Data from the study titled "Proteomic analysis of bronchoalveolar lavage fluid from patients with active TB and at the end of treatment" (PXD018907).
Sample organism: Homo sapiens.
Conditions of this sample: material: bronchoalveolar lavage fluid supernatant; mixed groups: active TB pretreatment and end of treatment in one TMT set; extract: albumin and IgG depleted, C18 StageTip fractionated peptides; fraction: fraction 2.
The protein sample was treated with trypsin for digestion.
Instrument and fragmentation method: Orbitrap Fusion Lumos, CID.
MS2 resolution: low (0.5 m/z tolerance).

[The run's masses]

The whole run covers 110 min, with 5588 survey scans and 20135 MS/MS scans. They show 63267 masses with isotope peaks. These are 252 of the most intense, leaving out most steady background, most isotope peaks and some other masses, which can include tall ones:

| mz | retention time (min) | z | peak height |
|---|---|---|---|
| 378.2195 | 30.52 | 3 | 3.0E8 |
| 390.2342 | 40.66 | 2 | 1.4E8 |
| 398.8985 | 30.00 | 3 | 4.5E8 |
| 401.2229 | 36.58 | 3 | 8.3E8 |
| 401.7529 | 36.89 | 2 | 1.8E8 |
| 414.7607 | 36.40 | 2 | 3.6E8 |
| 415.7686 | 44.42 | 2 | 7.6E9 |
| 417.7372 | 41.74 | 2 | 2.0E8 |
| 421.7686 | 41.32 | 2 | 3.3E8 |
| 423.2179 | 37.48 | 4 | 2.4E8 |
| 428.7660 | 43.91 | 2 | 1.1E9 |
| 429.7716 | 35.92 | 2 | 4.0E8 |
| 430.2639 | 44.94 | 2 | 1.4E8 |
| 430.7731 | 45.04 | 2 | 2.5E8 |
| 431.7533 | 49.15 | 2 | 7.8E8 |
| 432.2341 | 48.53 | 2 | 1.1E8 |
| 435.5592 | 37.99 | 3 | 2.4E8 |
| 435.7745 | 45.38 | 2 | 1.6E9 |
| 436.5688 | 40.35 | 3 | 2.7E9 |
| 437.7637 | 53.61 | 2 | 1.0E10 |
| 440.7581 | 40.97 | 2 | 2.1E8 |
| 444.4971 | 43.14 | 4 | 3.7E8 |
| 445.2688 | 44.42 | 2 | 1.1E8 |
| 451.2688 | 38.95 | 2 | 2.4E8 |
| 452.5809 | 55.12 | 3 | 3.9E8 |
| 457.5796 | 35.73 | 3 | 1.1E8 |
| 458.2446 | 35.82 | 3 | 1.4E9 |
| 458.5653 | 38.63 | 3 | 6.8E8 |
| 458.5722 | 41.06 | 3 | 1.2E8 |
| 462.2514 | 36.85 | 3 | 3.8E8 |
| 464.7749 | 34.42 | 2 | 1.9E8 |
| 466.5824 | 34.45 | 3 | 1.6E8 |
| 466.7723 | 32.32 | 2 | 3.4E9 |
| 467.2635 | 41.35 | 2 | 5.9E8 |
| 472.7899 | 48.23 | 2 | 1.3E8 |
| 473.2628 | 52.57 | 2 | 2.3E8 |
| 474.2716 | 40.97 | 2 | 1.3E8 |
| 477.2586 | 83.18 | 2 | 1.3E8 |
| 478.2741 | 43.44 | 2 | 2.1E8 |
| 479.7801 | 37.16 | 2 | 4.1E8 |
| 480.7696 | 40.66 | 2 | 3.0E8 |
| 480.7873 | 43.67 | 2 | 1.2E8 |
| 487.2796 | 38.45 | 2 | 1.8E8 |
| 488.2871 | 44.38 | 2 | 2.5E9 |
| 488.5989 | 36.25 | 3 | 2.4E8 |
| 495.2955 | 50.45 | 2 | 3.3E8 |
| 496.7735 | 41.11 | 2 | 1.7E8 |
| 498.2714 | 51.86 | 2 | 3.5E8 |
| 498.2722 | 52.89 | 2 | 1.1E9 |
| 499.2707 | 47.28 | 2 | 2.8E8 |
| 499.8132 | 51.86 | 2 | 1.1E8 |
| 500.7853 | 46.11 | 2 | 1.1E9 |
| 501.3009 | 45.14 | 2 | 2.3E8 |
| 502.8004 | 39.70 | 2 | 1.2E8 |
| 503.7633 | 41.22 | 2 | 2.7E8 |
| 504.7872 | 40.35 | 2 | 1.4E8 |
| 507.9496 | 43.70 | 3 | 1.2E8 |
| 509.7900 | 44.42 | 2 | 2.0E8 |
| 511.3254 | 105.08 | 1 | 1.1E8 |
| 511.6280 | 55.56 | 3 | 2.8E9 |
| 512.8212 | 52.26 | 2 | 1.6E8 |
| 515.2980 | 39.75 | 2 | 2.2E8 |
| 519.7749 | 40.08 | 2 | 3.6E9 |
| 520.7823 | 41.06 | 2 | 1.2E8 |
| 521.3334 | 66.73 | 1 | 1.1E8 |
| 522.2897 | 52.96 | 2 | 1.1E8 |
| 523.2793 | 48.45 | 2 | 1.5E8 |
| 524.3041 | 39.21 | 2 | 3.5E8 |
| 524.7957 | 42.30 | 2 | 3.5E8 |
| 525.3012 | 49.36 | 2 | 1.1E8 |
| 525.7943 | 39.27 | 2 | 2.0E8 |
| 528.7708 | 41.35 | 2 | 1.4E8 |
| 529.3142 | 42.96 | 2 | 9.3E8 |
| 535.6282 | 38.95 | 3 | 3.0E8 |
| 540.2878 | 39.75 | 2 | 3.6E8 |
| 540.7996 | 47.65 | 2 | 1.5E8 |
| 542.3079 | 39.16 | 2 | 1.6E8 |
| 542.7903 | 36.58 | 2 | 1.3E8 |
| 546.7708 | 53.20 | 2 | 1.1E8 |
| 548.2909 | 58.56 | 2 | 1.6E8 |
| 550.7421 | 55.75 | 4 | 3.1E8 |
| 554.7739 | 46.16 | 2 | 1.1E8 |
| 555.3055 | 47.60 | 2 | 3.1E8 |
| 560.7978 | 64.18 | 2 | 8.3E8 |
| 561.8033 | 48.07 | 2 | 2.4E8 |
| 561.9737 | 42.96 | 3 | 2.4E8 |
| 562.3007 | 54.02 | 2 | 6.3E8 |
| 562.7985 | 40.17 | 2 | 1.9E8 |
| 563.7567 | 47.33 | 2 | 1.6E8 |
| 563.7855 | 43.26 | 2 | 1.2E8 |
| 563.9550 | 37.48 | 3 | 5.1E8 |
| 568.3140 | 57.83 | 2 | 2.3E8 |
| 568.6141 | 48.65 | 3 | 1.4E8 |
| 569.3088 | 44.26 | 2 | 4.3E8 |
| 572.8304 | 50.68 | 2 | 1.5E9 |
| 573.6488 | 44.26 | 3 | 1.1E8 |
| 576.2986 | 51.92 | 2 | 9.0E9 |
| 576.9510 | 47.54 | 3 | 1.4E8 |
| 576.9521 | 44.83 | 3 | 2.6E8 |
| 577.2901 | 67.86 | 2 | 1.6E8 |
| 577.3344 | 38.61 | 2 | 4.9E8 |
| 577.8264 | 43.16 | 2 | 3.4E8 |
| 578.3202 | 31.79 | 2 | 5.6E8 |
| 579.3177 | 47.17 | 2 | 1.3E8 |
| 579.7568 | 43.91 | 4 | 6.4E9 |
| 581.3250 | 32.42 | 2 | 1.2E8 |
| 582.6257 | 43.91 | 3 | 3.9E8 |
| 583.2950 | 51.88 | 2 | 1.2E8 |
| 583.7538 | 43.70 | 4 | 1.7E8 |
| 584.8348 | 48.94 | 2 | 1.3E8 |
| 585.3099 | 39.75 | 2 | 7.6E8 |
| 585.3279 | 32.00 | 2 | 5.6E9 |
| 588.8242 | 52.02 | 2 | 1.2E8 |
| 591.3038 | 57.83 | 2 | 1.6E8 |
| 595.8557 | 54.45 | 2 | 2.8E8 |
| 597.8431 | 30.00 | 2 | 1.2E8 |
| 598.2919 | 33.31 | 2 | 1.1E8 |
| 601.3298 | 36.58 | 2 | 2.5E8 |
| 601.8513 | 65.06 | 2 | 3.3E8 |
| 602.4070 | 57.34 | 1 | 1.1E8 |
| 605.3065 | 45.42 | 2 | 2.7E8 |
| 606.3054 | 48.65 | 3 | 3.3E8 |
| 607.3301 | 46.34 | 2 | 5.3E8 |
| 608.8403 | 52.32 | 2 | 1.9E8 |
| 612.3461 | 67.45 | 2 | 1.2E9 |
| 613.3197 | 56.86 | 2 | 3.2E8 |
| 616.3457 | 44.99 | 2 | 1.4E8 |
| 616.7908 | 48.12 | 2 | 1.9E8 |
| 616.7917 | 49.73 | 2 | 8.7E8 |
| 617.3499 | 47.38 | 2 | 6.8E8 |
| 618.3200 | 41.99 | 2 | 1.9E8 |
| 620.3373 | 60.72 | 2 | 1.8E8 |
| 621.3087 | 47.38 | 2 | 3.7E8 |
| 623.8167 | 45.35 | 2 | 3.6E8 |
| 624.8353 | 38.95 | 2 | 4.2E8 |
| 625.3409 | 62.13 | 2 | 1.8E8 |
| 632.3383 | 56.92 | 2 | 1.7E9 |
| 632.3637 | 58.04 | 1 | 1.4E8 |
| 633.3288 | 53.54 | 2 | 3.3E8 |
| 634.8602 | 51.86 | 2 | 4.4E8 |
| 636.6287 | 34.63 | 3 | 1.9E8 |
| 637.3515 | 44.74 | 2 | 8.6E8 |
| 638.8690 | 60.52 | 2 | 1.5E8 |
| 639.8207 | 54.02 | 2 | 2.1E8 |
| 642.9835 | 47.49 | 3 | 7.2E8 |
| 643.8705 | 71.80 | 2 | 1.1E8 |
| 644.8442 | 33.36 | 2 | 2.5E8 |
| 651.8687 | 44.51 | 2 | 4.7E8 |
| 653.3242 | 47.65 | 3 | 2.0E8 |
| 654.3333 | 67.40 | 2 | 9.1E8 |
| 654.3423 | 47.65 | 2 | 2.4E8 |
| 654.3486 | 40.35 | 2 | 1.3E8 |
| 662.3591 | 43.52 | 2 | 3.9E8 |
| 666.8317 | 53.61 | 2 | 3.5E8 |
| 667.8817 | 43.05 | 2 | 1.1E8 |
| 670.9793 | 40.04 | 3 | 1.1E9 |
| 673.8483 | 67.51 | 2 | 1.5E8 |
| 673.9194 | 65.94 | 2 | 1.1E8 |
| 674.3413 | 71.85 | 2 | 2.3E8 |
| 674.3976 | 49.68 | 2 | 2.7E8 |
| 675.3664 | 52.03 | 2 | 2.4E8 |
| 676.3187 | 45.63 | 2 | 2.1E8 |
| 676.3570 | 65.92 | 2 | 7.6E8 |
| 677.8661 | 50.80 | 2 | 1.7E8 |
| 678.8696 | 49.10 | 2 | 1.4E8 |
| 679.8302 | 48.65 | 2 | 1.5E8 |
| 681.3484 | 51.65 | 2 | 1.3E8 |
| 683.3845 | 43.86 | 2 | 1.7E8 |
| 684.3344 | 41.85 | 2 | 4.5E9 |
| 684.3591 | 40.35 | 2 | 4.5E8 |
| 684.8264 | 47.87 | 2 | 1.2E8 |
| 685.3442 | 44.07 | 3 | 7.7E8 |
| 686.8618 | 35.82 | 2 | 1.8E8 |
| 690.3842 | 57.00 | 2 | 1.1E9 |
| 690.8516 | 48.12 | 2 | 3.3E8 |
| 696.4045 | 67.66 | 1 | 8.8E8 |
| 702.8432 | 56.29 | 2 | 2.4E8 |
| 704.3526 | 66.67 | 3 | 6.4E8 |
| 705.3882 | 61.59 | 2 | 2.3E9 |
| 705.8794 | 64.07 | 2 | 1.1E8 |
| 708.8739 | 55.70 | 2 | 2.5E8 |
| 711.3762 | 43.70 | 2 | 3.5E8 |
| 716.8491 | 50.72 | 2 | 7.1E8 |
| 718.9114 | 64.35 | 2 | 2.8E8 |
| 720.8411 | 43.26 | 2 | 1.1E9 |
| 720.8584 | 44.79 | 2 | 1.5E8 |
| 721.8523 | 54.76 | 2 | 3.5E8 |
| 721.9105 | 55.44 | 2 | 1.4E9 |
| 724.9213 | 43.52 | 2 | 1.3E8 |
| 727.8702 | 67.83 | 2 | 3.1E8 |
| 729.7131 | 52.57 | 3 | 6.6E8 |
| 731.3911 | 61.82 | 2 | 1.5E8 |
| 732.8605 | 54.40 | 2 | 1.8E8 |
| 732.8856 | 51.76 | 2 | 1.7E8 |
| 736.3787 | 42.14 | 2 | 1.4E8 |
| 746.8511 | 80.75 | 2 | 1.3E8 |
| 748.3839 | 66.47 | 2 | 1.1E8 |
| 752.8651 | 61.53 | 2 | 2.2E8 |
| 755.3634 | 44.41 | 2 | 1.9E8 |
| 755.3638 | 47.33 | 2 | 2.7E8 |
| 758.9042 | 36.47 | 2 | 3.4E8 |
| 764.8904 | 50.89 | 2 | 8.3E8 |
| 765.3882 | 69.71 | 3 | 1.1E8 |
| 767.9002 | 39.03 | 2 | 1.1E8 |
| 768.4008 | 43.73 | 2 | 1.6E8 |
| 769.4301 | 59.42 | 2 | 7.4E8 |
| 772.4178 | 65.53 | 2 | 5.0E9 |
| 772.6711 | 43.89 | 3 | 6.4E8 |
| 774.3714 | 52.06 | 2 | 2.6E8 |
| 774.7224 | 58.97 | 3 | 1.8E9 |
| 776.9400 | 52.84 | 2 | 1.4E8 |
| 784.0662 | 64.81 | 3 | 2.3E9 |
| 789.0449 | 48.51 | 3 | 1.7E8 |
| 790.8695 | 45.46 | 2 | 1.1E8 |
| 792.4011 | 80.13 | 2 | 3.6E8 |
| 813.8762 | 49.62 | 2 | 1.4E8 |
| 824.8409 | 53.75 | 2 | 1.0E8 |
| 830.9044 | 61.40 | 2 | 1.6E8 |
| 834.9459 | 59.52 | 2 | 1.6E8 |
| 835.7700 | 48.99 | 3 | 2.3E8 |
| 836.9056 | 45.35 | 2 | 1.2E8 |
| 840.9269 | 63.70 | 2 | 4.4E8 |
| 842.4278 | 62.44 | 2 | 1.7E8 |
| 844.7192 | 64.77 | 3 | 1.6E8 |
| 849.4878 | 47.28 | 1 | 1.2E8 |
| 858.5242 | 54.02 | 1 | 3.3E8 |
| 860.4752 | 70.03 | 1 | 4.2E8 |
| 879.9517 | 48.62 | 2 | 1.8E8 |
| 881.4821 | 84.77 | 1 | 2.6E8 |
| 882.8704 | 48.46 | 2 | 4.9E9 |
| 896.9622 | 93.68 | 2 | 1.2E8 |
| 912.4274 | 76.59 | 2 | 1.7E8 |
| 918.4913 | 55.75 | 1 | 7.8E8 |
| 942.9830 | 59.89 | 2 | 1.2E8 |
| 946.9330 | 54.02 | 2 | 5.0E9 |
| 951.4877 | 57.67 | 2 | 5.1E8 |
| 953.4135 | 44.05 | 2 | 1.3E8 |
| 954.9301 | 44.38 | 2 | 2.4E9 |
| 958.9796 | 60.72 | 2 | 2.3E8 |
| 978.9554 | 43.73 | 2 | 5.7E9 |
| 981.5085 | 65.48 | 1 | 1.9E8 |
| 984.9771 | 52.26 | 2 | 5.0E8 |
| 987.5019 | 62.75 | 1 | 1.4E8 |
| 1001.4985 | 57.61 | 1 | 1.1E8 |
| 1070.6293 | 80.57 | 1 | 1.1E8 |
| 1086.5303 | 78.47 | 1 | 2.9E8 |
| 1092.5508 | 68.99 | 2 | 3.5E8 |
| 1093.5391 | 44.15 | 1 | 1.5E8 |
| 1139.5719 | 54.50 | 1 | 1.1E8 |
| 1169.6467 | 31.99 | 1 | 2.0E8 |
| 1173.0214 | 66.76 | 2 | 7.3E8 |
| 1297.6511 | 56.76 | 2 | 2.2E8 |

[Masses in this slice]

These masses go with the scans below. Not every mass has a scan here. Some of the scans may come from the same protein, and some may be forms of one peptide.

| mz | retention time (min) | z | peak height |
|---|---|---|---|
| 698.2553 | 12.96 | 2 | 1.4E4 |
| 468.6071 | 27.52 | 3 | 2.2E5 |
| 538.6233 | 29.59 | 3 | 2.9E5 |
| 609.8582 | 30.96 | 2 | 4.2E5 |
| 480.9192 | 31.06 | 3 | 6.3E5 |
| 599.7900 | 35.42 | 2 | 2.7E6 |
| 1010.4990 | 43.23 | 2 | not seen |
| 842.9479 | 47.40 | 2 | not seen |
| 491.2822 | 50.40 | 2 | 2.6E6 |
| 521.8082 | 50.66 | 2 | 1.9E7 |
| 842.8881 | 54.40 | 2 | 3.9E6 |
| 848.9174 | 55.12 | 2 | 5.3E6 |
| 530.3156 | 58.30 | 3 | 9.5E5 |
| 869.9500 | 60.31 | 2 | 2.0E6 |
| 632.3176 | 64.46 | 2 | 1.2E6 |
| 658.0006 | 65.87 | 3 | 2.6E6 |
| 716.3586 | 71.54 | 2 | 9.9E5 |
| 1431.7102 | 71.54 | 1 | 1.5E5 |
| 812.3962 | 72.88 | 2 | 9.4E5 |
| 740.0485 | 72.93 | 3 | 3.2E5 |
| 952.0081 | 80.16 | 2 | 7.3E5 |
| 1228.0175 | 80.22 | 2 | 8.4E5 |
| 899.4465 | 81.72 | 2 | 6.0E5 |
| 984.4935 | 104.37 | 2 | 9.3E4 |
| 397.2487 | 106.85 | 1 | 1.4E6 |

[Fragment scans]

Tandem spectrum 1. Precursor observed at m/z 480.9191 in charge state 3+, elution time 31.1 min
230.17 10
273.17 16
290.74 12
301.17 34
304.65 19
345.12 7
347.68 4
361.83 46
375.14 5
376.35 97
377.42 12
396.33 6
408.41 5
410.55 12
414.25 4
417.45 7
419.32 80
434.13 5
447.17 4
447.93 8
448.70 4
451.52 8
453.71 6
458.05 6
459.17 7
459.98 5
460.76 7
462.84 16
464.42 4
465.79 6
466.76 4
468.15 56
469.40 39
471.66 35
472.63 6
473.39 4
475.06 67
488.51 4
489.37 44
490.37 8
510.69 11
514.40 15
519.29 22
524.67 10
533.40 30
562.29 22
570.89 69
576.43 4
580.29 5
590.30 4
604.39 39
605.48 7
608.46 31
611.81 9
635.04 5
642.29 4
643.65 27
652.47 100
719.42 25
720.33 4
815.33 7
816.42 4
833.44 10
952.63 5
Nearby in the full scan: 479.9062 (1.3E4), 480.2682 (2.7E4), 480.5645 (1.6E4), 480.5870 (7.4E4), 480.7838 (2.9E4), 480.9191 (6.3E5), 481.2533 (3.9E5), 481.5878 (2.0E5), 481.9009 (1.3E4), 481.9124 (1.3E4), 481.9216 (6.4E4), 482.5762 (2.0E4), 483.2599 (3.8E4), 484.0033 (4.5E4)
Peptide call: HYLGHNDDIK[+229.1629]
Confidence: high
Protein: Echinoderm microtubule-associated protein-like 2 (EML2, O95834)
Peak labels: 376.35 -> y1, 489.37 -> y2, 604.39 -> y3, 719.42 -> y4, 833.44 -> y5, 417.45 -> y5(2+), 514.40 -> y7(2+), 570.89 -> y8(2+), 652.47 -> y9(2+), 301.17 -> b2, 414.25 -> b3, 608.46 -> b5, 304.65 -> b5(2+), 361.83 -> b6(2+), 419.32 -> b7(2+), 533.40 -> b9(2+), 396.33 -> b3-18, 590.30 -> b5-18, 273.17 -> a2, 562.29 -> y8-17(2+) or y8-18(2+), 475.06 -> precursor-18(3+), 377.42 -> y1 13C, 490.37 -> y2 13C, 605.48 -> y3 13C, 720.33 -> y4 13C

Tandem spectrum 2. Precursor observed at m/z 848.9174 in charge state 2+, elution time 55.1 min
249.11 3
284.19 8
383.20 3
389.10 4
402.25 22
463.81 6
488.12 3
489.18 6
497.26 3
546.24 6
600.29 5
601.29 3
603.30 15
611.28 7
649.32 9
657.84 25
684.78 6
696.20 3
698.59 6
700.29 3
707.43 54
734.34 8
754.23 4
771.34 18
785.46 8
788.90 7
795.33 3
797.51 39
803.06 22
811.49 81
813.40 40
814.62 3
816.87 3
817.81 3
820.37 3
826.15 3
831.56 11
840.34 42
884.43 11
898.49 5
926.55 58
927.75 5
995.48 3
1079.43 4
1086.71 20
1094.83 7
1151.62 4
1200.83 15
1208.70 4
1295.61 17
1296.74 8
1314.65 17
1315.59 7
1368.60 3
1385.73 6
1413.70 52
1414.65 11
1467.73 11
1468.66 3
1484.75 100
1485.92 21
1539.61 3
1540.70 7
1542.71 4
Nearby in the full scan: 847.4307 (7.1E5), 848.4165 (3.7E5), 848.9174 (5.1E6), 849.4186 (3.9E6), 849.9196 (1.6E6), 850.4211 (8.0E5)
Peptide call: [+229.1629]-GDSGGPLLC[+57.0215]NNVAHG
Confidence: high
Protein: Cathepsin G (CTSG, P08311)
Peak labels: 284.19 -> y3, 383.20 -> y4, 497.26 -> y5, 611.28 -> y6, 771.34 -> y7, 884.43 -> y8, 1151.62 -> y11, 1208.70 -> y12, 1295.61 -> y13, 402.25 -> b2, 489.18 -> b3, 546.24 -> b4, 603.30 -> b5, 700.29 -> b6, 813.40 -> b7, 926.55 -> b8, 1086.71 -> b9, 1314.65 -> b11, 1413.70 -> b12, 1484.75 -> b13, 811.49 -> b14(2+), 754.23 -> y7-17, 1467.73 -> b13-17, 785.46 -> a7, 898.49 -> a8, 1385.73 -> a12, 840.34 -> precursor-18(2+), 927.75 -> b8 13C, 1296.74 -> y13 13C, 1315.59 -> b11 13C, 1414.65 -> b12 13C, 1468.66 -> b13-17 13C, 1485.92 -> b13 13C

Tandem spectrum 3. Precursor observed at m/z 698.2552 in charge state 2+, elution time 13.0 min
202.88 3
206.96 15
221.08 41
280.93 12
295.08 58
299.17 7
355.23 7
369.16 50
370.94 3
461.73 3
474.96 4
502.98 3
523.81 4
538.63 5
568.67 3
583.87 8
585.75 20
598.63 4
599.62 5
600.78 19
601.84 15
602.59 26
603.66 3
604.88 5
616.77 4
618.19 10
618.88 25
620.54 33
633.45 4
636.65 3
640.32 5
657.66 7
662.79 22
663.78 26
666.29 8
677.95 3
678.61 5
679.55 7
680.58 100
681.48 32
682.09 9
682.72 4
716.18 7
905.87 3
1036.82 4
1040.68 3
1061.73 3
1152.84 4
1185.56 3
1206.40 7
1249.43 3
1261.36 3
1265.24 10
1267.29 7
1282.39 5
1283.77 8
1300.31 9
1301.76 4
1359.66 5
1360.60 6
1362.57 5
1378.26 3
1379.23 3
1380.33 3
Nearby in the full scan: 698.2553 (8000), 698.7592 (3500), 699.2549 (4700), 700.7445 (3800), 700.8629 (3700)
Peptide call: unknown

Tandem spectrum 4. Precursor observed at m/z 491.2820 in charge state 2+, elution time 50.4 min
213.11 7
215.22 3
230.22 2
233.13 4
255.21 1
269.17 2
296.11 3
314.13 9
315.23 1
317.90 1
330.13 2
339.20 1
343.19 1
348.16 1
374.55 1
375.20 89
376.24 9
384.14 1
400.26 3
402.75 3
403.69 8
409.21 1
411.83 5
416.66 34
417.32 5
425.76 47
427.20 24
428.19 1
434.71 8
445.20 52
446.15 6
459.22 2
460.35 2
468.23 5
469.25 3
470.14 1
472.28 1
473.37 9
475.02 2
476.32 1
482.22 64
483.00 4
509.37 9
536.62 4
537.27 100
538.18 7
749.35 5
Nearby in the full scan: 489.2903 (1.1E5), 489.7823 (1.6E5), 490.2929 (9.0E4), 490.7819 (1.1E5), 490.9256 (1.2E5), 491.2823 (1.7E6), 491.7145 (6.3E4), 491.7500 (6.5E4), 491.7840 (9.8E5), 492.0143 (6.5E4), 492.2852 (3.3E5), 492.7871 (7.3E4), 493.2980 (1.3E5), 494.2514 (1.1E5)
Peptide call: [+229.1629]-LGHPDTL
Confidence: high
Protein: Protein S100-A9 (S100A9, P06702)
Peak labels: 233.13 -> y2, 348.16 -> y3, 445.20 -> y4, 400.26 -> b2, 537.27 -> b3, 749.35 -> b5, 375.20 -> b5(2+), 425.76 -> b6(2+), 427.20 -> y4-18, 509.37 -> a3, 482.22 -> precursor-18(2+), 428.19 -> y4-18 13C, 446.15 -> y4 13C, 538.18 -> b3 13C

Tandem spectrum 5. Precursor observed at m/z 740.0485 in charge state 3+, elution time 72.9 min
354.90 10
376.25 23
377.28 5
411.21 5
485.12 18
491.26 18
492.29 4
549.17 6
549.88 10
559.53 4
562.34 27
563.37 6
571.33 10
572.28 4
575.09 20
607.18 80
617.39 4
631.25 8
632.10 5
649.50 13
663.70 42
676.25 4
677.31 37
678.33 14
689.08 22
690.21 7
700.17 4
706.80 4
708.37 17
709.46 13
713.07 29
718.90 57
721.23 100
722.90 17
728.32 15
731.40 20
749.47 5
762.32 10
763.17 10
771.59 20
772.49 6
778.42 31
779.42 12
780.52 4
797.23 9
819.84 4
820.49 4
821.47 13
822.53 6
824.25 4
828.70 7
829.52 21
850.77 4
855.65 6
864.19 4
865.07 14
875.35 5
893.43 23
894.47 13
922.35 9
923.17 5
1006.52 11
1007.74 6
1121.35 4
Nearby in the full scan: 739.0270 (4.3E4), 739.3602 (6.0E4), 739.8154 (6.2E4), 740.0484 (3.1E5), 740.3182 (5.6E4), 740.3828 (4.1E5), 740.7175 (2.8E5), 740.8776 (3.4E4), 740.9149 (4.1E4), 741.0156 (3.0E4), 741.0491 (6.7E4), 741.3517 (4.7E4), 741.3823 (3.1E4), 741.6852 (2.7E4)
Peptide call: [+229.1629]-VIEHIM[+15.9949]EDLDTN[+0.9840]ADK[+229.1629]
Confidence: fairly high
Protein: Protein S100-A9 (S100A9, P06702)
Peak labels: 376.25 -> y1, 491.26 -> y2, 562.34 -> y3, 677.31 -> y4, 778.42 -> y5, 893.43 -> y6, 1006.52 -> y7, 571.33 -> b3, 708.37 -> b4, 354.90 -> b4(2+), 821.47 -> b5, 411.21 -> b5(2+), 549.17 -> b7(2+), 607.18 -> b8(2+), 663.70 -> b9(2+), 721.23 -> b10(2+), 771.59 -> b11(2+), 922.35 -> b14(2+), 875.35 -> y6-18, 762.32 -> b11-18(2+), 819.84 -> b12-18(2+), 377.28 -> y1 13C, 492.29 -> y2 13C, 563.37 -> y3 13C, 572.28 -> b3 13C, 678.33 -> y4 13C, 779.42 -> y5 13C, 822.53 -> b5 13C, 894.47 -> y6 13C

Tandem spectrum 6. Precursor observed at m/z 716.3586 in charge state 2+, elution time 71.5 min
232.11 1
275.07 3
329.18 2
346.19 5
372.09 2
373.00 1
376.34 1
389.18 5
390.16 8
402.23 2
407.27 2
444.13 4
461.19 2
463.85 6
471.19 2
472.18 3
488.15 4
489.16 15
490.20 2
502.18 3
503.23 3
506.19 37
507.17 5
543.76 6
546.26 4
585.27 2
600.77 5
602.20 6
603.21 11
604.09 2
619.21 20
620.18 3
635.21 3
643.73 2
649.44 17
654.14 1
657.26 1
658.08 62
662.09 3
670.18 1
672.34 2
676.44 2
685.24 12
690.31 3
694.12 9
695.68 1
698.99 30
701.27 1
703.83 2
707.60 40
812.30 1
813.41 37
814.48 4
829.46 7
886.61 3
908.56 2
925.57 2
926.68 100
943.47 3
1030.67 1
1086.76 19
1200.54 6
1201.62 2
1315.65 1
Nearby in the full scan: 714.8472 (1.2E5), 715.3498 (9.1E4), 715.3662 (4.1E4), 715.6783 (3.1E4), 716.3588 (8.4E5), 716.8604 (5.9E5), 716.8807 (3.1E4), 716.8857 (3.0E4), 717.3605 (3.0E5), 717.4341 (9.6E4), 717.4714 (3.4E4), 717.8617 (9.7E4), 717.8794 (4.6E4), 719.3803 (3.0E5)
Compared with scan 2, this peptide measures about 265.12 Da lighter. The peaks in common include scan 2's b2, b3, b4, b5, b7, b8 and b9. Shifted by that mass: scan 2's y5 to 232.11 (y2 here), y6 to 346.19 (y3 here), y7 to 506.19 (y4 here), y8 to 619.21 (y5 here), y11 to 886.61 (y8 here).
Peptide call: [+229.1629]-GDSGGPLLC[+57.0215]NNV
Confidence: high
Protein: Cathepsin G (CTSG, P08311)
Peak labels: 232.11 -> y2, 346.19 -> y3, 506.19 -> y4, 619.21 -> y5, 829.46 -> y7, 886.61 -> y8, 943.47 -> y9, 402.23 -> b2, 489.16 -> b3, 546.26 -> b4, 603.21 -> b5, 813.41 -> b7, 926.68 -> b8, 1086.76 -> b9, 1200.54 -> b10, 329.18 -> y3-17, 488.15 -> y4-18, 602.20 -> y5-17, 585.27 -> b5-18, 908.56 -> b8-18, 461.19 -> a3, 707.60 -> precursor-18(2+), 490.20 -> b3 13C, 507.17 -> y4 13C, 604.09 -> b5 13C, 620.18 -> y5 13C, 814.48 -> b7 13C, 1201.62 -> b10 13C

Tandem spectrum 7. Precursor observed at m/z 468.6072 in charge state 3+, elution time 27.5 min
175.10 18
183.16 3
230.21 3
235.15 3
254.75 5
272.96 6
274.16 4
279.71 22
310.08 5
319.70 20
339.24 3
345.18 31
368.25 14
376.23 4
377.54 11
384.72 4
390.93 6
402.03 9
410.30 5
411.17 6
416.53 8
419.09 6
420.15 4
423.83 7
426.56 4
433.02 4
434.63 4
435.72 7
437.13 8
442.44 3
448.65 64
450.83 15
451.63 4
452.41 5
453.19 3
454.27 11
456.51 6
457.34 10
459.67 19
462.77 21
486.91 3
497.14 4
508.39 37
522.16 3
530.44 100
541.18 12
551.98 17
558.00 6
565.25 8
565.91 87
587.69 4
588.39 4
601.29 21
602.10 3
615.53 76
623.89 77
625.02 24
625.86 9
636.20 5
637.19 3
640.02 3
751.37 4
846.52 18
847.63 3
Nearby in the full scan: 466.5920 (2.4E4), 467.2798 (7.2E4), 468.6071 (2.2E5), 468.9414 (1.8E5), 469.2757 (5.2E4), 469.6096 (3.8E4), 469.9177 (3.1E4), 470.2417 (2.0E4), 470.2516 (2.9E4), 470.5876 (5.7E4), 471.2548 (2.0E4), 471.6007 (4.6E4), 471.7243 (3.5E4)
Peptide call: [+229.1629]-DGRPLQPHVR
Confidence: high
Protein: Echinoderm microtubule-associated protein-like 4 (EML4, Q9HC35)
Peak labels: 175.10 -> y1, 411.17 -> y3, 508.39 -> y4, 846.52 -> y7, 423.83 -> y7(2+), 530.44 -> y9(2+), 345.18 -> b1, 279.71 -> b3(2+), 384.72 -> b5(2+), 448.65 -> b6(2+), 565.91 -> b8(2+), 377.54 -> b8(3+), 615.53 -> b9(2+), 462.77 -> precursor-18(3+), 847.63 -> y7 13C

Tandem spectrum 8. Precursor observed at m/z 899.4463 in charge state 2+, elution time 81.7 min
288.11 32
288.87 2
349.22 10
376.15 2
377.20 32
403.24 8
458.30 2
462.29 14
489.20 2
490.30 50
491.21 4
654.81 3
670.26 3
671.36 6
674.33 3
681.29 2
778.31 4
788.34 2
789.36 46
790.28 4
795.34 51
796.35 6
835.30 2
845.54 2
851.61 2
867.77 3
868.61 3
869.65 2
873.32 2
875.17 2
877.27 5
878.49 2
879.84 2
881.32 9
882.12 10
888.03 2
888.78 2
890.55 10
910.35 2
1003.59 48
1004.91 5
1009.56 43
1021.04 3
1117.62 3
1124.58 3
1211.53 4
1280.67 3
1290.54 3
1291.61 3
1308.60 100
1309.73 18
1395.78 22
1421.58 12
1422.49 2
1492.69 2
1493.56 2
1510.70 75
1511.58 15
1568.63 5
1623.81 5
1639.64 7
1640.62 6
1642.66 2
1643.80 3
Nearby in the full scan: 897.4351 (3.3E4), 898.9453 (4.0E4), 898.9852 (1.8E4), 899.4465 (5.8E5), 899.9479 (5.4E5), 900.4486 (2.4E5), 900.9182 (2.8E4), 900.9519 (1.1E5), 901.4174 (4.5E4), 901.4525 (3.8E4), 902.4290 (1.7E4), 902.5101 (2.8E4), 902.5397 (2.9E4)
Peptide call: [+229.1629]-FIPSDVDNYDDIR
Confidence: high
Protein: Echinoderm microtubule-associated protein-like 4 (EML4, Q9HC35)
Peak labels: 288.11 -> y2, 403.24 -> y3, 681.29 -> y5, 795.34 -> y6, 910.35 -> y7, 1009.56 -> y8, 1124.58 -> y9, 1211.53 -> y10, 1308.60 -> y11, 654.81 -> y11(2+), 1421.58 -> y12, 377.20 -> b1, 490.30 -> b2, 674.33 -> b4, 789.36 -> b5, 1003.59 -> b7, 1117.62 -> b8, 1280.67 -> b9, 1395.78 -> b10, 1510.70 -> b11, 1623.81 -> b12, 778.31 -> y6-17, 1290.54 -> y11-18, 1492.69 -> b11-18, 349.22 -> a1, 462.29 -> a2, 890.55 -> precursor-18(2+), 491.21 -> b2 13C, 790.28 -> b5 13C, 796.35 -> y6 13C, 1309.73 -> y11 13C, 1422.49 -> y12 13C, 1511.58 -> b11 13C

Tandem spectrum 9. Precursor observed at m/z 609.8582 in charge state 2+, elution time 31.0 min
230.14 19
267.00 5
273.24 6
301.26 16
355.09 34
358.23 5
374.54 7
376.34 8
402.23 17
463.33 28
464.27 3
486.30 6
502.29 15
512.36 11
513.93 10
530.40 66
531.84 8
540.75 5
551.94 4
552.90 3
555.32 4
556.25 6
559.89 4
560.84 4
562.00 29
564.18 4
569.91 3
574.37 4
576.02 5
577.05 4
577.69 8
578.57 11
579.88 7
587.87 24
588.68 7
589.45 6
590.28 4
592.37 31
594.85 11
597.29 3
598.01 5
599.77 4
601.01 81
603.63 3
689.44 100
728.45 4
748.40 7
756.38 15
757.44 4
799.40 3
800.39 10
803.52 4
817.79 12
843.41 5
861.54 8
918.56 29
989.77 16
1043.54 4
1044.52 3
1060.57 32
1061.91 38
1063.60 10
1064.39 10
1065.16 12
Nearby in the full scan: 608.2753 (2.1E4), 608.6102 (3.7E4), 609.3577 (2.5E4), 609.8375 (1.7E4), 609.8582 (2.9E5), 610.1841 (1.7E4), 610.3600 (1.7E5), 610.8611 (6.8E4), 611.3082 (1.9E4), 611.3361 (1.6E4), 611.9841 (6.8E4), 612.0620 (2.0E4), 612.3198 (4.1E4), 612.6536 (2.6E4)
Peptide call: [+229.1629]-ATQPESK[+229.1629]
Confidence: high
Protein: 14-3-3 protein beta/alpha (YWHAB, P31946)
Peak labels: 376.34 -> y1, 463.33 -> y2, 592.37 -> y3, 689.44 -> y4, 918.56 -> y6, 301.26 -> b1, 402.23 -> b2, 530.40 -> b3, 756.38 -> b5, 843.41 -> b6, 358.23 -> y1-18, 574.37 -> y3-18, 799.40 -> y5-18, 800.39 -> y5-17, 512.36 -> b3-18, 273.24 -> a1, 502.29 -> a3, 728.45 -> a5, 601.01 -> precursor-18(2+), 464.27 -> y2 13C, 757.44 -> b5 13C

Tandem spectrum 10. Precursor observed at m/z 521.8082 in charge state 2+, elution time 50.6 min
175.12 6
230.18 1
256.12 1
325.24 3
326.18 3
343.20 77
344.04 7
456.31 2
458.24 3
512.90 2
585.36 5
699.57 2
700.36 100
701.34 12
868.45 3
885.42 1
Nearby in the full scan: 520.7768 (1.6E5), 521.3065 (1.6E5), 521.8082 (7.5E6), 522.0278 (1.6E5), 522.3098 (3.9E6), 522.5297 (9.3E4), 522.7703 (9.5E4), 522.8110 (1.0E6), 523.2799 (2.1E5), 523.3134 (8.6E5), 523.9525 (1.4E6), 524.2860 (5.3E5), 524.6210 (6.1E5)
Peptide call: [+229.1629]-IIEDPAR
Confidence: high
Protein: Echinoderm microtubule-associated protein-like 2 (EML2, O95834)
Peak labels: 175.12 -> y1, 458.24 -> y4, 700.36 -> y6, 456.31 -> b2, 585.36 -> b3, 868.45 -> b6, 325.24 -> y3-18, 343.20 -> y3 or b1, 701.34 -> y6 13C

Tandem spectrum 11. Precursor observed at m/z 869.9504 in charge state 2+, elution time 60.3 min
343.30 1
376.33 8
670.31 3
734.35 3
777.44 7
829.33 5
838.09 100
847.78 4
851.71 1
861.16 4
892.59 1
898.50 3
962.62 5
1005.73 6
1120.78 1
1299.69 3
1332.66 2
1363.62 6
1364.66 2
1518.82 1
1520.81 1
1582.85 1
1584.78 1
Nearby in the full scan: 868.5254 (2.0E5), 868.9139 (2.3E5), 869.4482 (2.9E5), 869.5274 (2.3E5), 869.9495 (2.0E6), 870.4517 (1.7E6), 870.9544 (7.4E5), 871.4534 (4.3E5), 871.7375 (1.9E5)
Peptide call: [+229.1629]-IM[+15.9949]EDLDTNADK[+229.1629]
Confidence: high
Protein: Protein S100-A9 (S100A9, P06702)
Peak labels: 376.33 -> y1, 777.44 -> y5, 1005.73 -> y7, 343.30 -> b1, 734.35 -> b4, 847.78 -> b5, 962.62 -> b6, 1363.62 -> b10, 829.33 -> b5-18, 861.16 -> precursor-18(2+), 1364.66 -> b10 13C

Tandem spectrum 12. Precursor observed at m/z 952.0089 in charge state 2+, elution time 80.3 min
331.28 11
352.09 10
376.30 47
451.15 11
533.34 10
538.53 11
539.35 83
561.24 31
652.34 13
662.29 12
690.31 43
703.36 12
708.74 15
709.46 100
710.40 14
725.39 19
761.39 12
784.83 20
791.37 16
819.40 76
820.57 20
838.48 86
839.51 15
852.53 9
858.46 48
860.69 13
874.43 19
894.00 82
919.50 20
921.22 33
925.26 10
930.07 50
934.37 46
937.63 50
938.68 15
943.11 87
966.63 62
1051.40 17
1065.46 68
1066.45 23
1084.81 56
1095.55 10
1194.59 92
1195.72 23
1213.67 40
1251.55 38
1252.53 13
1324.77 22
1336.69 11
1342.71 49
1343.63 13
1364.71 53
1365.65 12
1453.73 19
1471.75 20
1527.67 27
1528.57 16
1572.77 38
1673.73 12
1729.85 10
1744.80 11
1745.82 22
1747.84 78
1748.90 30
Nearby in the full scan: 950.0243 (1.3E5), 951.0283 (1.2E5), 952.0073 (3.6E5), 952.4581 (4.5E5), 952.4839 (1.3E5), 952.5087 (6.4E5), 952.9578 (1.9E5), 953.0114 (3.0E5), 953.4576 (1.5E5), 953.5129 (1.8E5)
Peptide call: [+229.1629]-TTEEEFVEGIYK[+229.1629]
Confidence: high
Protein: Transthyretin (TTR, P02766)
Peak labels: 376.30 -> y1, 539.35 -> y2, 652.34 -> y3, 709.46 -> y4, 838.48 -> y5, 937.63 -> y6, 1084.81 -> y7, 1213.67 -> y8, 1342.71 -> y9, 1471.75 -> y10, 1572.77 -> y11, 331.28 -> b1, 561.24 -> b3, 690.31 -> b4, 819.40 -> b5, 1065.46 -> b7, 1194.59 -> b8, 1251.55 -> b9, 1364.71 -> b10, 1527.67 -> b11, 919.50 -> y6-18, 1324.77 -> y9-18, 1453.73 -> y10-18, 533.34 -> a3, 662.29 -> a4, 791.37 -> a5, 1336.69 -> a10, 943.11 -> precursor-18(2+), 710.40 -> y4 13C, 820.57 -> b5 13C, 839.51 -> y5 13C, 938.68 -> y6 13C, 1066.45 -> b7 13C, 1195.72 -> b8 13C, 1252.53 -> b9 13C, 1343.63 -> y9 13C, 1365.65 -> b10 13C, 1528.57 -> b11 13C

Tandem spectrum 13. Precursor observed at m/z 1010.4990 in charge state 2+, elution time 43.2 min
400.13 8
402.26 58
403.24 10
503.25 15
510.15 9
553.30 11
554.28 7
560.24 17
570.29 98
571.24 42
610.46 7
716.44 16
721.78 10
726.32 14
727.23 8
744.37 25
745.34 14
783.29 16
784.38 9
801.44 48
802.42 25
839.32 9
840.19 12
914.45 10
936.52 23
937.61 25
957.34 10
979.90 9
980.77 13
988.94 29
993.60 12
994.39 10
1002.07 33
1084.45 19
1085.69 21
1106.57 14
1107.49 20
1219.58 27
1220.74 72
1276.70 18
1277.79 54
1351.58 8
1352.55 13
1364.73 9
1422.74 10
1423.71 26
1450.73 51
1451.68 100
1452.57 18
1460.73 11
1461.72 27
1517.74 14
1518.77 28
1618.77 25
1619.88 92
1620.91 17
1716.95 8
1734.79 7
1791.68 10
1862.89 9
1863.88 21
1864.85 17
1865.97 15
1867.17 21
Peptide call: [+229.1629]-GDTGPSGP[+15.9949]P[+15.9949]GPP[+15.9949]GVP[+15.9949]GPAGR
Confidence: medium
Protein: Pulmonary surfactant-associated protein D (SFTPD, P35247), if the peptide is right
Peak labels: 400.13 -> y4, 570.29 -> y6, 839.32 -> y9, 936.52 -> y10, 993.60 -> y11, 1106.57 -> y12, 1219.58 -> y13, 610.46 -> y13(2+), 1276.70 -> y14, 1460.73 -> y16, 1517.74 -> y17, 1618.77 -> y18, 402.26 -> b2, 503.25 -> b3, 560.24 -> b4, 744.37 -> b6, 801.44 -> b7, 914.45 -> b8, 1084.45 -> b10, 1351.58 -> b13, 1450.73 -> b14, 553.30 -> y6-17, 1716.95 -> y19-17, 783.29 -> b7-18, 716.44 -> a6, 1422.74 -> a14, 726.32 -> b6-18 or y8, 403.24 -> b2 13C, 571.24 -> y6 13C, 745.34 -> b6 13C, 784.38 -> b7-18 13C, 802.42 -> b7 13C

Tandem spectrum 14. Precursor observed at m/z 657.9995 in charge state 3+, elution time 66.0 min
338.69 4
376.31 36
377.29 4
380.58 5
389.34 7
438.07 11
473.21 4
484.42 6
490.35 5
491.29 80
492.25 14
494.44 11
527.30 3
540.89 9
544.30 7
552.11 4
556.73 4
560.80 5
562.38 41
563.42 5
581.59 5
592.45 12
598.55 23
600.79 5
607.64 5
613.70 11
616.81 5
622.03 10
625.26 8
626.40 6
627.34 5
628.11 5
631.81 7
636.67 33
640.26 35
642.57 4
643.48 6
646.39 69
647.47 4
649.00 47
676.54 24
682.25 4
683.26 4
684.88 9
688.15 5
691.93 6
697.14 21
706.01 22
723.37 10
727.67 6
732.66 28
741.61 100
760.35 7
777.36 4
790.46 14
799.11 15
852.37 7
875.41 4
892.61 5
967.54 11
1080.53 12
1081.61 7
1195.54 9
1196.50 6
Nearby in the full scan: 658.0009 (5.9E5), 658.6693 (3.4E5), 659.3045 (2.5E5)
Against scan 11, this peptide measures about 233.09 Da heavier. The peaks in common include that scan's y1. Moved by the same mass: scan 11's b4 to 967.54 (b8 here), b5 to 1080.53 (b9 here), b6 to 1195.54 (b10 here).
Peptide call: VIEHIMEDLDTNADK[+229.1629]
Confidence: high
Protein: Protein S100-A9 (S100A9, P06702)
Peak labels: 376.31 -> y1, 491.29 -> y2, 562.38 -> y3, 676.54 -> y4, 338.69 -> y4(2+), 389.34 -> y5(2+), 892.61 -> y6, 560.80 -> y8(2+), 592.45 -> b5, 723.37 -> b6, 852.37 -> b7, 967.54 -> b8, 484.42 -> b8(2+), 1080.53 -> b9, 540.89 -> b9(2+), 1195.54 -> b10, 598.55 -> b10(2+), 649.00 -> b11(2+), 706.01 -> b12(2+), 741.61 -> b13(2+), 799.11 -> b14(2+), 875.41 -> y6-17, 494.44 -> y7-18(2+), 697.14 -> b12-18(2+), 732.66 -> b13-18(2+), 625.26 -> y9(2+) or y14(3+), 377.29 -> y1 13C, 492.25 -> y2 13C, 563.42 -> y3 13C, 1081.61 -> b9 13C, 1196.50 -> b10 13C

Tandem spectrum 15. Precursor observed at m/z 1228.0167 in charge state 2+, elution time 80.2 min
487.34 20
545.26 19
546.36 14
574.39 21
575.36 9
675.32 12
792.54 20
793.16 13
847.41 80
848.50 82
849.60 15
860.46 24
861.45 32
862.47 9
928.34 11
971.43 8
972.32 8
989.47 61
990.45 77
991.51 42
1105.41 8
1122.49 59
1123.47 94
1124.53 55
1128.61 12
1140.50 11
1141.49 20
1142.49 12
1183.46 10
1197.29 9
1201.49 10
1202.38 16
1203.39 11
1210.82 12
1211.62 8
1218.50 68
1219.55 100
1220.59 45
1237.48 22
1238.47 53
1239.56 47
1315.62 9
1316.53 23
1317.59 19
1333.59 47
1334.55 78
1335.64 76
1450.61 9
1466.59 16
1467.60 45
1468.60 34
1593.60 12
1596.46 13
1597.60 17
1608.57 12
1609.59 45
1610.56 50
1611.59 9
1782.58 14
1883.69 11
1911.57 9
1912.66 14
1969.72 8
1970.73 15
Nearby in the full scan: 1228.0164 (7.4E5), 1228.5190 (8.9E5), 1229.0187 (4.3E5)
Peptide call: [+229.1629]-AWSTGDC[+57.0215]DN[+0.9840]GGDEWEQEIR
Confidence: high
Protein: Serine/threonine-protein phosphatase CPPED1 (CPPED1, Q9BRF8)
Peak labels: 545.26 -> y4, 860.46 -> y6, 989.47 -> y7, 1218.50 -> y10, 1333.59 -> y11, 1608.57 -> y13, 487.34 -> b2, 574.39 -> b3, 675.32 -> b4, 847.41 -> b6, 1122.49 -> b8, 1237.48 -> b9, 1466.59 -> b12, 971.43 -> y7-18, 1201.49 -> y10-17, 1315.62 -> y11-18, 1316.53 -> y11-17, 1105.41 -> b8-17, 1334.55 -> b11-17, 575.36 -> b3 13C, 1317.59 -> y11-17 13C, 1335.64 -> b11-17 13C

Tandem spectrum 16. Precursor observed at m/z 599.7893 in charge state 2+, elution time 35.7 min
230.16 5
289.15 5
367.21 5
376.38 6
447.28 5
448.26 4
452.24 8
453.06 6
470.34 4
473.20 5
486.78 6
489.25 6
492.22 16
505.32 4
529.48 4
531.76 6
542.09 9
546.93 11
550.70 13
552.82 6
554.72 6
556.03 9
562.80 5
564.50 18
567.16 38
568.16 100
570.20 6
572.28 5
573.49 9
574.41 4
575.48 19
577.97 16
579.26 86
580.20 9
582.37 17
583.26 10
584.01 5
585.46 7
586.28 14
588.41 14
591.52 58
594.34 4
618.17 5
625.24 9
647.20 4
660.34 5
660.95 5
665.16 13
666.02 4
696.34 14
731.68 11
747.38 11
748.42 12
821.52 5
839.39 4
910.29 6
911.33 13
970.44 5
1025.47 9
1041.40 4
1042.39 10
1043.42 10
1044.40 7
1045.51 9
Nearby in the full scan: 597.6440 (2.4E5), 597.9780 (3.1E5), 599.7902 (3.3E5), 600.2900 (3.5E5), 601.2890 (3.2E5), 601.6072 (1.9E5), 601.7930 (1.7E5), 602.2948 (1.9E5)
Peptide call: [+229.1629]-MQEEYNR
Confidence: fairly high
Protein: Myeloid cell nuclear differentiation antigen (MNDA, P41218)
Peak labels: 289.15 -> y2, 452.24 -> y3, 489.25 -> b2, 618.17 -> b3, 747.38 -> b4, 910.29 -> b5

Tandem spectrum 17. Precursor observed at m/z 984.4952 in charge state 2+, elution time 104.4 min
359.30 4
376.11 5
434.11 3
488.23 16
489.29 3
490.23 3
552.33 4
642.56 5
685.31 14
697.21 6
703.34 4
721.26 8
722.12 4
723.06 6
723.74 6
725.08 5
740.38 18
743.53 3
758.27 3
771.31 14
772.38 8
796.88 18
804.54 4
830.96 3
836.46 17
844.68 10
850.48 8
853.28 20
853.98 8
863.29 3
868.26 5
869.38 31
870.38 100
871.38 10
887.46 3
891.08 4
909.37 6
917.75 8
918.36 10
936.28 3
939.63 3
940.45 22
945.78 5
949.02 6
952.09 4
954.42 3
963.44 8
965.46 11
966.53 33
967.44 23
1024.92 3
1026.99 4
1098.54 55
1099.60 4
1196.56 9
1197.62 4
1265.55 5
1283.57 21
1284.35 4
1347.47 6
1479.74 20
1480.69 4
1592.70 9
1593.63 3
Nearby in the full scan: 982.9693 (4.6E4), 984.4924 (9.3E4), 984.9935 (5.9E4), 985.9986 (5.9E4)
Peptide call: [+229.1629]-EEPWVDPNSPVLLED
Confidence: high
Protein: Aldo-keto reductase family 1 member C1 (AKR1C1, Q04828) (or a close relative)
Peak labels: 376.11 -> y3, 685.31 -> y6, 1098.54 -> y10, 359.30 -> b1, 488.23 -> b2, 771.31 -> b4, 870.38 -> b5, 1196.56 -> b8, 1283.57 -> b9, 1479.74 -> b11, 869.38 -> y8-17, 965.46 -> y9-18, 966.53 -> y9-17, 1265.55 -> b9-18, 1592.70 -> b12 or y14-17, 871.38 -> b5 13C, 1099.60 -> y10 13C

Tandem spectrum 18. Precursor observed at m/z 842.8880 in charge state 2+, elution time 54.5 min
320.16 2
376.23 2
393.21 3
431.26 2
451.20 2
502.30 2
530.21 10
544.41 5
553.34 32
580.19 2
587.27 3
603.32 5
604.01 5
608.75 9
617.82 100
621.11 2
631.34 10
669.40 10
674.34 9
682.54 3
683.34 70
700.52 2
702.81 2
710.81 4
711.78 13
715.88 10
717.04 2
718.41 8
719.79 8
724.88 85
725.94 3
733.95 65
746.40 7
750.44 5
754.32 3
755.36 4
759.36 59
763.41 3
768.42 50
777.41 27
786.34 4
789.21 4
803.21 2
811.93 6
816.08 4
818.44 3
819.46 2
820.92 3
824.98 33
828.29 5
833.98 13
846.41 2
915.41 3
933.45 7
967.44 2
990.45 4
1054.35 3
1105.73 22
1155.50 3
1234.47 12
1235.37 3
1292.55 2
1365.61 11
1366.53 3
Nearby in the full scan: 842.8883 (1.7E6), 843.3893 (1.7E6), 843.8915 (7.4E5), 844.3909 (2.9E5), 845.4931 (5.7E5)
Peptide call: [+229.1629]-YHTSQSGDEMTSL
Confidence: high
Protein: Heat shock protein HSP 90-beta (HSP90AB1, P08238)
Peak labels: 320.16 -> y3, 451.20 -> y4, 580.19 -> y5, 967.44 -> y9, 1054.35 -> y10, 1155.50 -> y11, 1292.55 -> y12, 393.21 -> b1, 530.21 -> b2, 631.34 -> b3, 718.41 -> b4, 846.41 -> b5, 933.45 -> b6, 990.45 -> b7, 553.34 -> b8(2+), 1234.47 -> b9, 617.82 -> b9(2+), 1365.61 -> b10, 683.34 -> b10(2+), 733.95 -> b11(2+), 777.41 -> b12(2+), 915.41 -> b6-18, 608.75 -> b9-18(2+), 674.34 -> b10-18(2+), 502.30 -> a2, 603.32 -> a3, 818.44 -> a5, 833.98 -> precursor-18(2+), 1235.37 -> b9 13C, 1366.53 -> b10 13C

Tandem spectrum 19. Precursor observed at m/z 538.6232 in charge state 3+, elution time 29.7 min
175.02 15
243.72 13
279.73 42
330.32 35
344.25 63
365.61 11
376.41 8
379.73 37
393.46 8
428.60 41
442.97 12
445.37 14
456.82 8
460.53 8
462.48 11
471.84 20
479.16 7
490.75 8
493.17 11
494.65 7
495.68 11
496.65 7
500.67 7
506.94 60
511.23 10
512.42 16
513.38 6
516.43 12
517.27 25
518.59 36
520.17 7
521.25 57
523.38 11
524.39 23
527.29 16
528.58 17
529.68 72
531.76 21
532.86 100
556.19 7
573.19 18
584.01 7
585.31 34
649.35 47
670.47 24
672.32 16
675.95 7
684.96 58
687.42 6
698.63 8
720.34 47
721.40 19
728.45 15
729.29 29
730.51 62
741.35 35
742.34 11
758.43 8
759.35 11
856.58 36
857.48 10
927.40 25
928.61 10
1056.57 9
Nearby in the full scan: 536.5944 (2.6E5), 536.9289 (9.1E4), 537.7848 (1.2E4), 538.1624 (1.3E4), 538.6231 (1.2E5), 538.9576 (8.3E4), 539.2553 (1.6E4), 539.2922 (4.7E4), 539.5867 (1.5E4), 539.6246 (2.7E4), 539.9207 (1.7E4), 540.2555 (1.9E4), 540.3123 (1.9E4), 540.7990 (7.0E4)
Peptide call: [+229.1629]-GRDEAPSVQQAAR
Confidence: high
Protein: PML-RARA-regulated adapter molecule 1 (PRAM1, Q96QH2)
Peak labels: 175.02 -> y1, 445.37 -> y4, 573.19 -> y5, 672.32 -> y6, 759.35 -> y7, 856.58 -> y8, 927.40 -> y9, 1056.57 -> y10, 528.58 -> y10(2+), 279.73 -> b3(2+), 687.42 -> b4, 344.25 -> b4(2+), 758.43 -> b5, 379.73 -> b5(2+), 471.84 -> b7(2+), 521.25 -> b8(2+), 585.31 -> b9(2+), 649.35 -> b10(2+), 684.96 -> b11(2+), 720.34 -> b12(2+), 556.19 -> y5-17, 512.42 -> b8-18(2+), 675.95 -> b11-18(2+), 428.60 -> y8(2+) or b6(2+), 532.86 -> precursor-18(3+), 857.48 -> y8 13C

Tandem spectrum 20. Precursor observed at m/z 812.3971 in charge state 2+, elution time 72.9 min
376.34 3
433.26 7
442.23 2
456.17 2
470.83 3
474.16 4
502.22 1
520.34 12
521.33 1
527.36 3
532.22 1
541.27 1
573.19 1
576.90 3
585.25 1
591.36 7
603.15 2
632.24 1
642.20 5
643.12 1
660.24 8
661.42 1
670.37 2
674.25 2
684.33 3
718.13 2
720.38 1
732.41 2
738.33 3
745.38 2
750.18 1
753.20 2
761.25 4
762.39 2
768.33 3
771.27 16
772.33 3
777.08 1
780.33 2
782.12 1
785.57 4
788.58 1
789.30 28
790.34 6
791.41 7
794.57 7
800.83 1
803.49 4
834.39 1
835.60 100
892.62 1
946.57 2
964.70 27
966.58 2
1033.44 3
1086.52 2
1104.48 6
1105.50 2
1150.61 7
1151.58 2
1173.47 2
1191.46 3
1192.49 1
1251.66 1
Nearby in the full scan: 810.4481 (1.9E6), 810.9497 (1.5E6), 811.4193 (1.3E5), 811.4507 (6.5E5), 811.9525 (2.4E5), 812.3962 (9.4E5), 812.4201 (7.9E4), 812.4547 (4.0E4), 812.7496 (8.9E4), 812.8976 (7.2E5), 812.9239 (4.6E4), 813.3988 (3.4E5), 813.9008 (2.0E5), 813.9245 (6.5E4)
Peptide call: AADDTWEPFASGK[+229.1629]
Confidence: high
Protein: Transthyretin (TTR, P02766)
Peak labels: 376.34 -> y1, 433.26 -> y2, 520.34 -> y3, 591.36 -> y4, 738.33 -> y5, 835.60 -> y6, 964.70 -> y7, 1150.61 -> y8, 474.16 -> b5, 660.24 -> b6, 789.30 -> b7, 1033.44 -> b9, 1104.48 -> b10, 1191.46 -> b11, 946.57 -> y7-18, 642.20 -> b6-18, 771.27 -> b7-18, 803.49 -> precursor-18(2+), 521.33 -> y3 13C, 643.12 -> b6-18 13C, 661.42 -> b6 13C, 772.33 -> b7-18 13C, 790.34 -> b7 13C, 1105.50 -> b10 13C, 1151.58 -> y8 13C, 1192.49 -> b11 13C

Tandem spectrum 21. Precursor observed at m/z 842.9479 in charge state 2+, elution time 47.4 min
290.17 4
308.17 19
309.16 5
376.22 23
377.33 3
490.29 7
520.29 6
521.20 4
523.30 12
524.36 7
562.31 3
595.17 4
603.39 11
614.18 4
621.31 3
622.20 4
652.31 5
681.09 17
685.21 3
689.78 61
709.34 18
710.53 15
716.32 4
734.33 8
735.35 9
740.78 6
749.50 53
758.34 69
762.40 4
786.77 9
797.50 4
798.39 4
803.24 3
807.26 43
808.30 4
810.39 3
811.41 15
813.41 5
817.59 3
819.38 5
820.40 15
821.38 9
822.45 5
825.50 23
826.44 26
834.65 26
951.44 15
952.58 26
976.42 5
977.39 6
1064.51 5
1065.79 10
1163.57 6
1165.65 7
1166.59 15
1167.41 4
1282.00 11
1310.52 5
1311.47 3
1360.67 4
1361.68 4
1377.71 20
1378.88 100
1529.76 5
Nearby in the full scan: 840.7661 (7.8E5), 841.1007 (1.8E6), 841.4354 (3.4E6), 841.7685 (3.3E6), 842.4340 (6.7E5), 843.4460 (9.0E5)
Peptide call: LGHPDTLNQGEFK[+229.1629]
Confidence: high
Protein: Protein S100-A9 (S100A9, P06702)
Peak labels: 376.22 -> y1, 523.30 -> y2, 652.31 -> y3, 709.34 -> y4, 951.44 -> y6, 1064.51 -> y7, 1165.65 -> y8, 1377.71 -> y10, 689.78 -> y10(2+), 758.34 -> y11(2+), 786.77 -> y12(2+), 308.17 -> b3, 520.29 -> b5, 621.31 -> b6, 734.33 -> b7, 976.42 -> b9, 819.38 -> y5-18, 1360.67 -> y10-17, 290.17 -> b3-18, 603.39 -> b6-18, 716.32 -> b7-18, 820.40 -> y5-17 or a8, 1361.68 -> y10-17 13C

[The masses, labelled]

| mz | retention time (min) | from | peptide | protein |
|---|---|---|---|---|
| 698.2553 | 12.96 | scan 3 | not assigned | - |
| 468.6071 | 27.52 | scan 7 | [+229.1629]-DGRPLQPHVR | EML4 |
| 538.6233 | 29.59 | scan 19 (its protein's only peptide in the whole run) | [+229.1629]-GRDEAPSVQQAAR | PRAM1 (rests on one peptide) |
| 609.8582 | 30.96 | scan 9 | [+229.1629]-ATQPESK[+229.1629] | YWHAB |
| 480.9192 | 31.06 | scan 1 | HYLGHNDDIK[+229.1629] | EML2 |
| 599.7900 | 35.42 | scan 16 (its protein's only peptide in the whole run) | [+229.1629]-MQEEYNR | MNDA (rests on one peptide) |
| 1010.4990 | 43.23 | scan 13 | [+229.1629]-GDTGPSGP[+15.9949]P[+15.9949]GPP[+15.9949]GVP[+15.9949]GPAGR (uncertain) | SFTPD, if the peptide is right |
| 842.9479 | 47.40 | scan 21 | LGHPDTLNQGEFK[+229.1629] | S100A9 |
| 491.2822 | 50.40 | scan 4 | [+229.1629]-LGHPDTL | S100A9 |
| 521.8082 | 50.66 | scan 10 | [+229.1629]-IIEDPAR | EML2 |
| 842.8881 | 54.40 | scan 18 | [+229.1629]-YHTSQSGDEMTSL | HSP90AB1 |
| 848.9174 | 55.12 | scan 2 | [+229.1629]-GDSGGPLLC[+57.0215]NNVAHG | CTSG |
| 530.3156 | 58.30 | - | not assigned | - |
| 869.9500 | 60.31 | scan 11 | [+229.1629]-IM[+15.9949]EDLDTNADK[+229.1629] | S100A9 |
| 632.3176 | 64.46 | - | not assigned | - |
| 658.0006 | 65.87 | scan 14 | VIEHIMEDLDTNADK[+229.1629] | S100A9 |
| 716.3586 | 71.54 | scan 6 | [+229.1629]-GDSGGPLLC[+57.0215]NNV | CTSG |
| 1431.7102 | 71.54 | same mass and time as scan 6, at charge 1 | [+229.1629]-GDSGGPLLC[+57.0215]NNV | CTSG |
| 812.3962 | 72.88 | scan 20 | AADDTWEPFASGK[+229.1629] | TTR |
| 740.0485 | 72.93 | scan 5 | [+229.1629]-VIEHIM[+15.9949]EDLDTN[+0.9840]ADK[+229.1629] | S100A9 |
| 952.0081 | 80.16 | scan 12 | [+229.1629]-TTEEEFVEGIYK[+229.1629] | TTR |
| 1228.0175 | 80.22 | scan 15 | [+229.1629]-AWSTGDC[+57.0215]DN[+0.9840]GGDEWEQEIR | CPPED1 |
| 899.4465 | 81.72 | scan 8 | [+229.1629]-FIPSDVDNYDDIR | EML4 |
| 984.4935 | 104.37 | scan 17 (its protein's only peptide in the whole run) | [+229.1629]-EEPWVDPNSPVLLED | AKR1C1 (or a close relative) (rests on one peptide) |
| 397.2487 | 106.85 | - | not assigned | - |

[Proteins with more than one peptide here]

- Scans 1 and 10: 2 peptides of Echinoderm microtubule-associated protein-like 2 (EML2, O95834). These scans cover residues 100-109 and 416-422 of its 649 residues.
- Scans 2 and 6: 2 peptides of Cathepsin G (CTSG, P08311). These scans cover residues 199-213 of its 255 residues.
- Scans 4, 5, 11, 14 and 21: 4 peptides of Protein S100-A9 (S100A9, P06702). These scans cover residues 26-38 and 58-72 of its 114 residues.
- Scans 7 and 8: 2 peptides of Echinoderm microtubule-associated protein-like 4 (EML4, Q9HC35). These scans cover residues 239-251 and 335-344 of its 981 residues.
- Scans 12 and 20: 2 peptides of Transthyretin (TTR, P02766). These scans cover residues 56-68 and 79-90 of its 147 residues.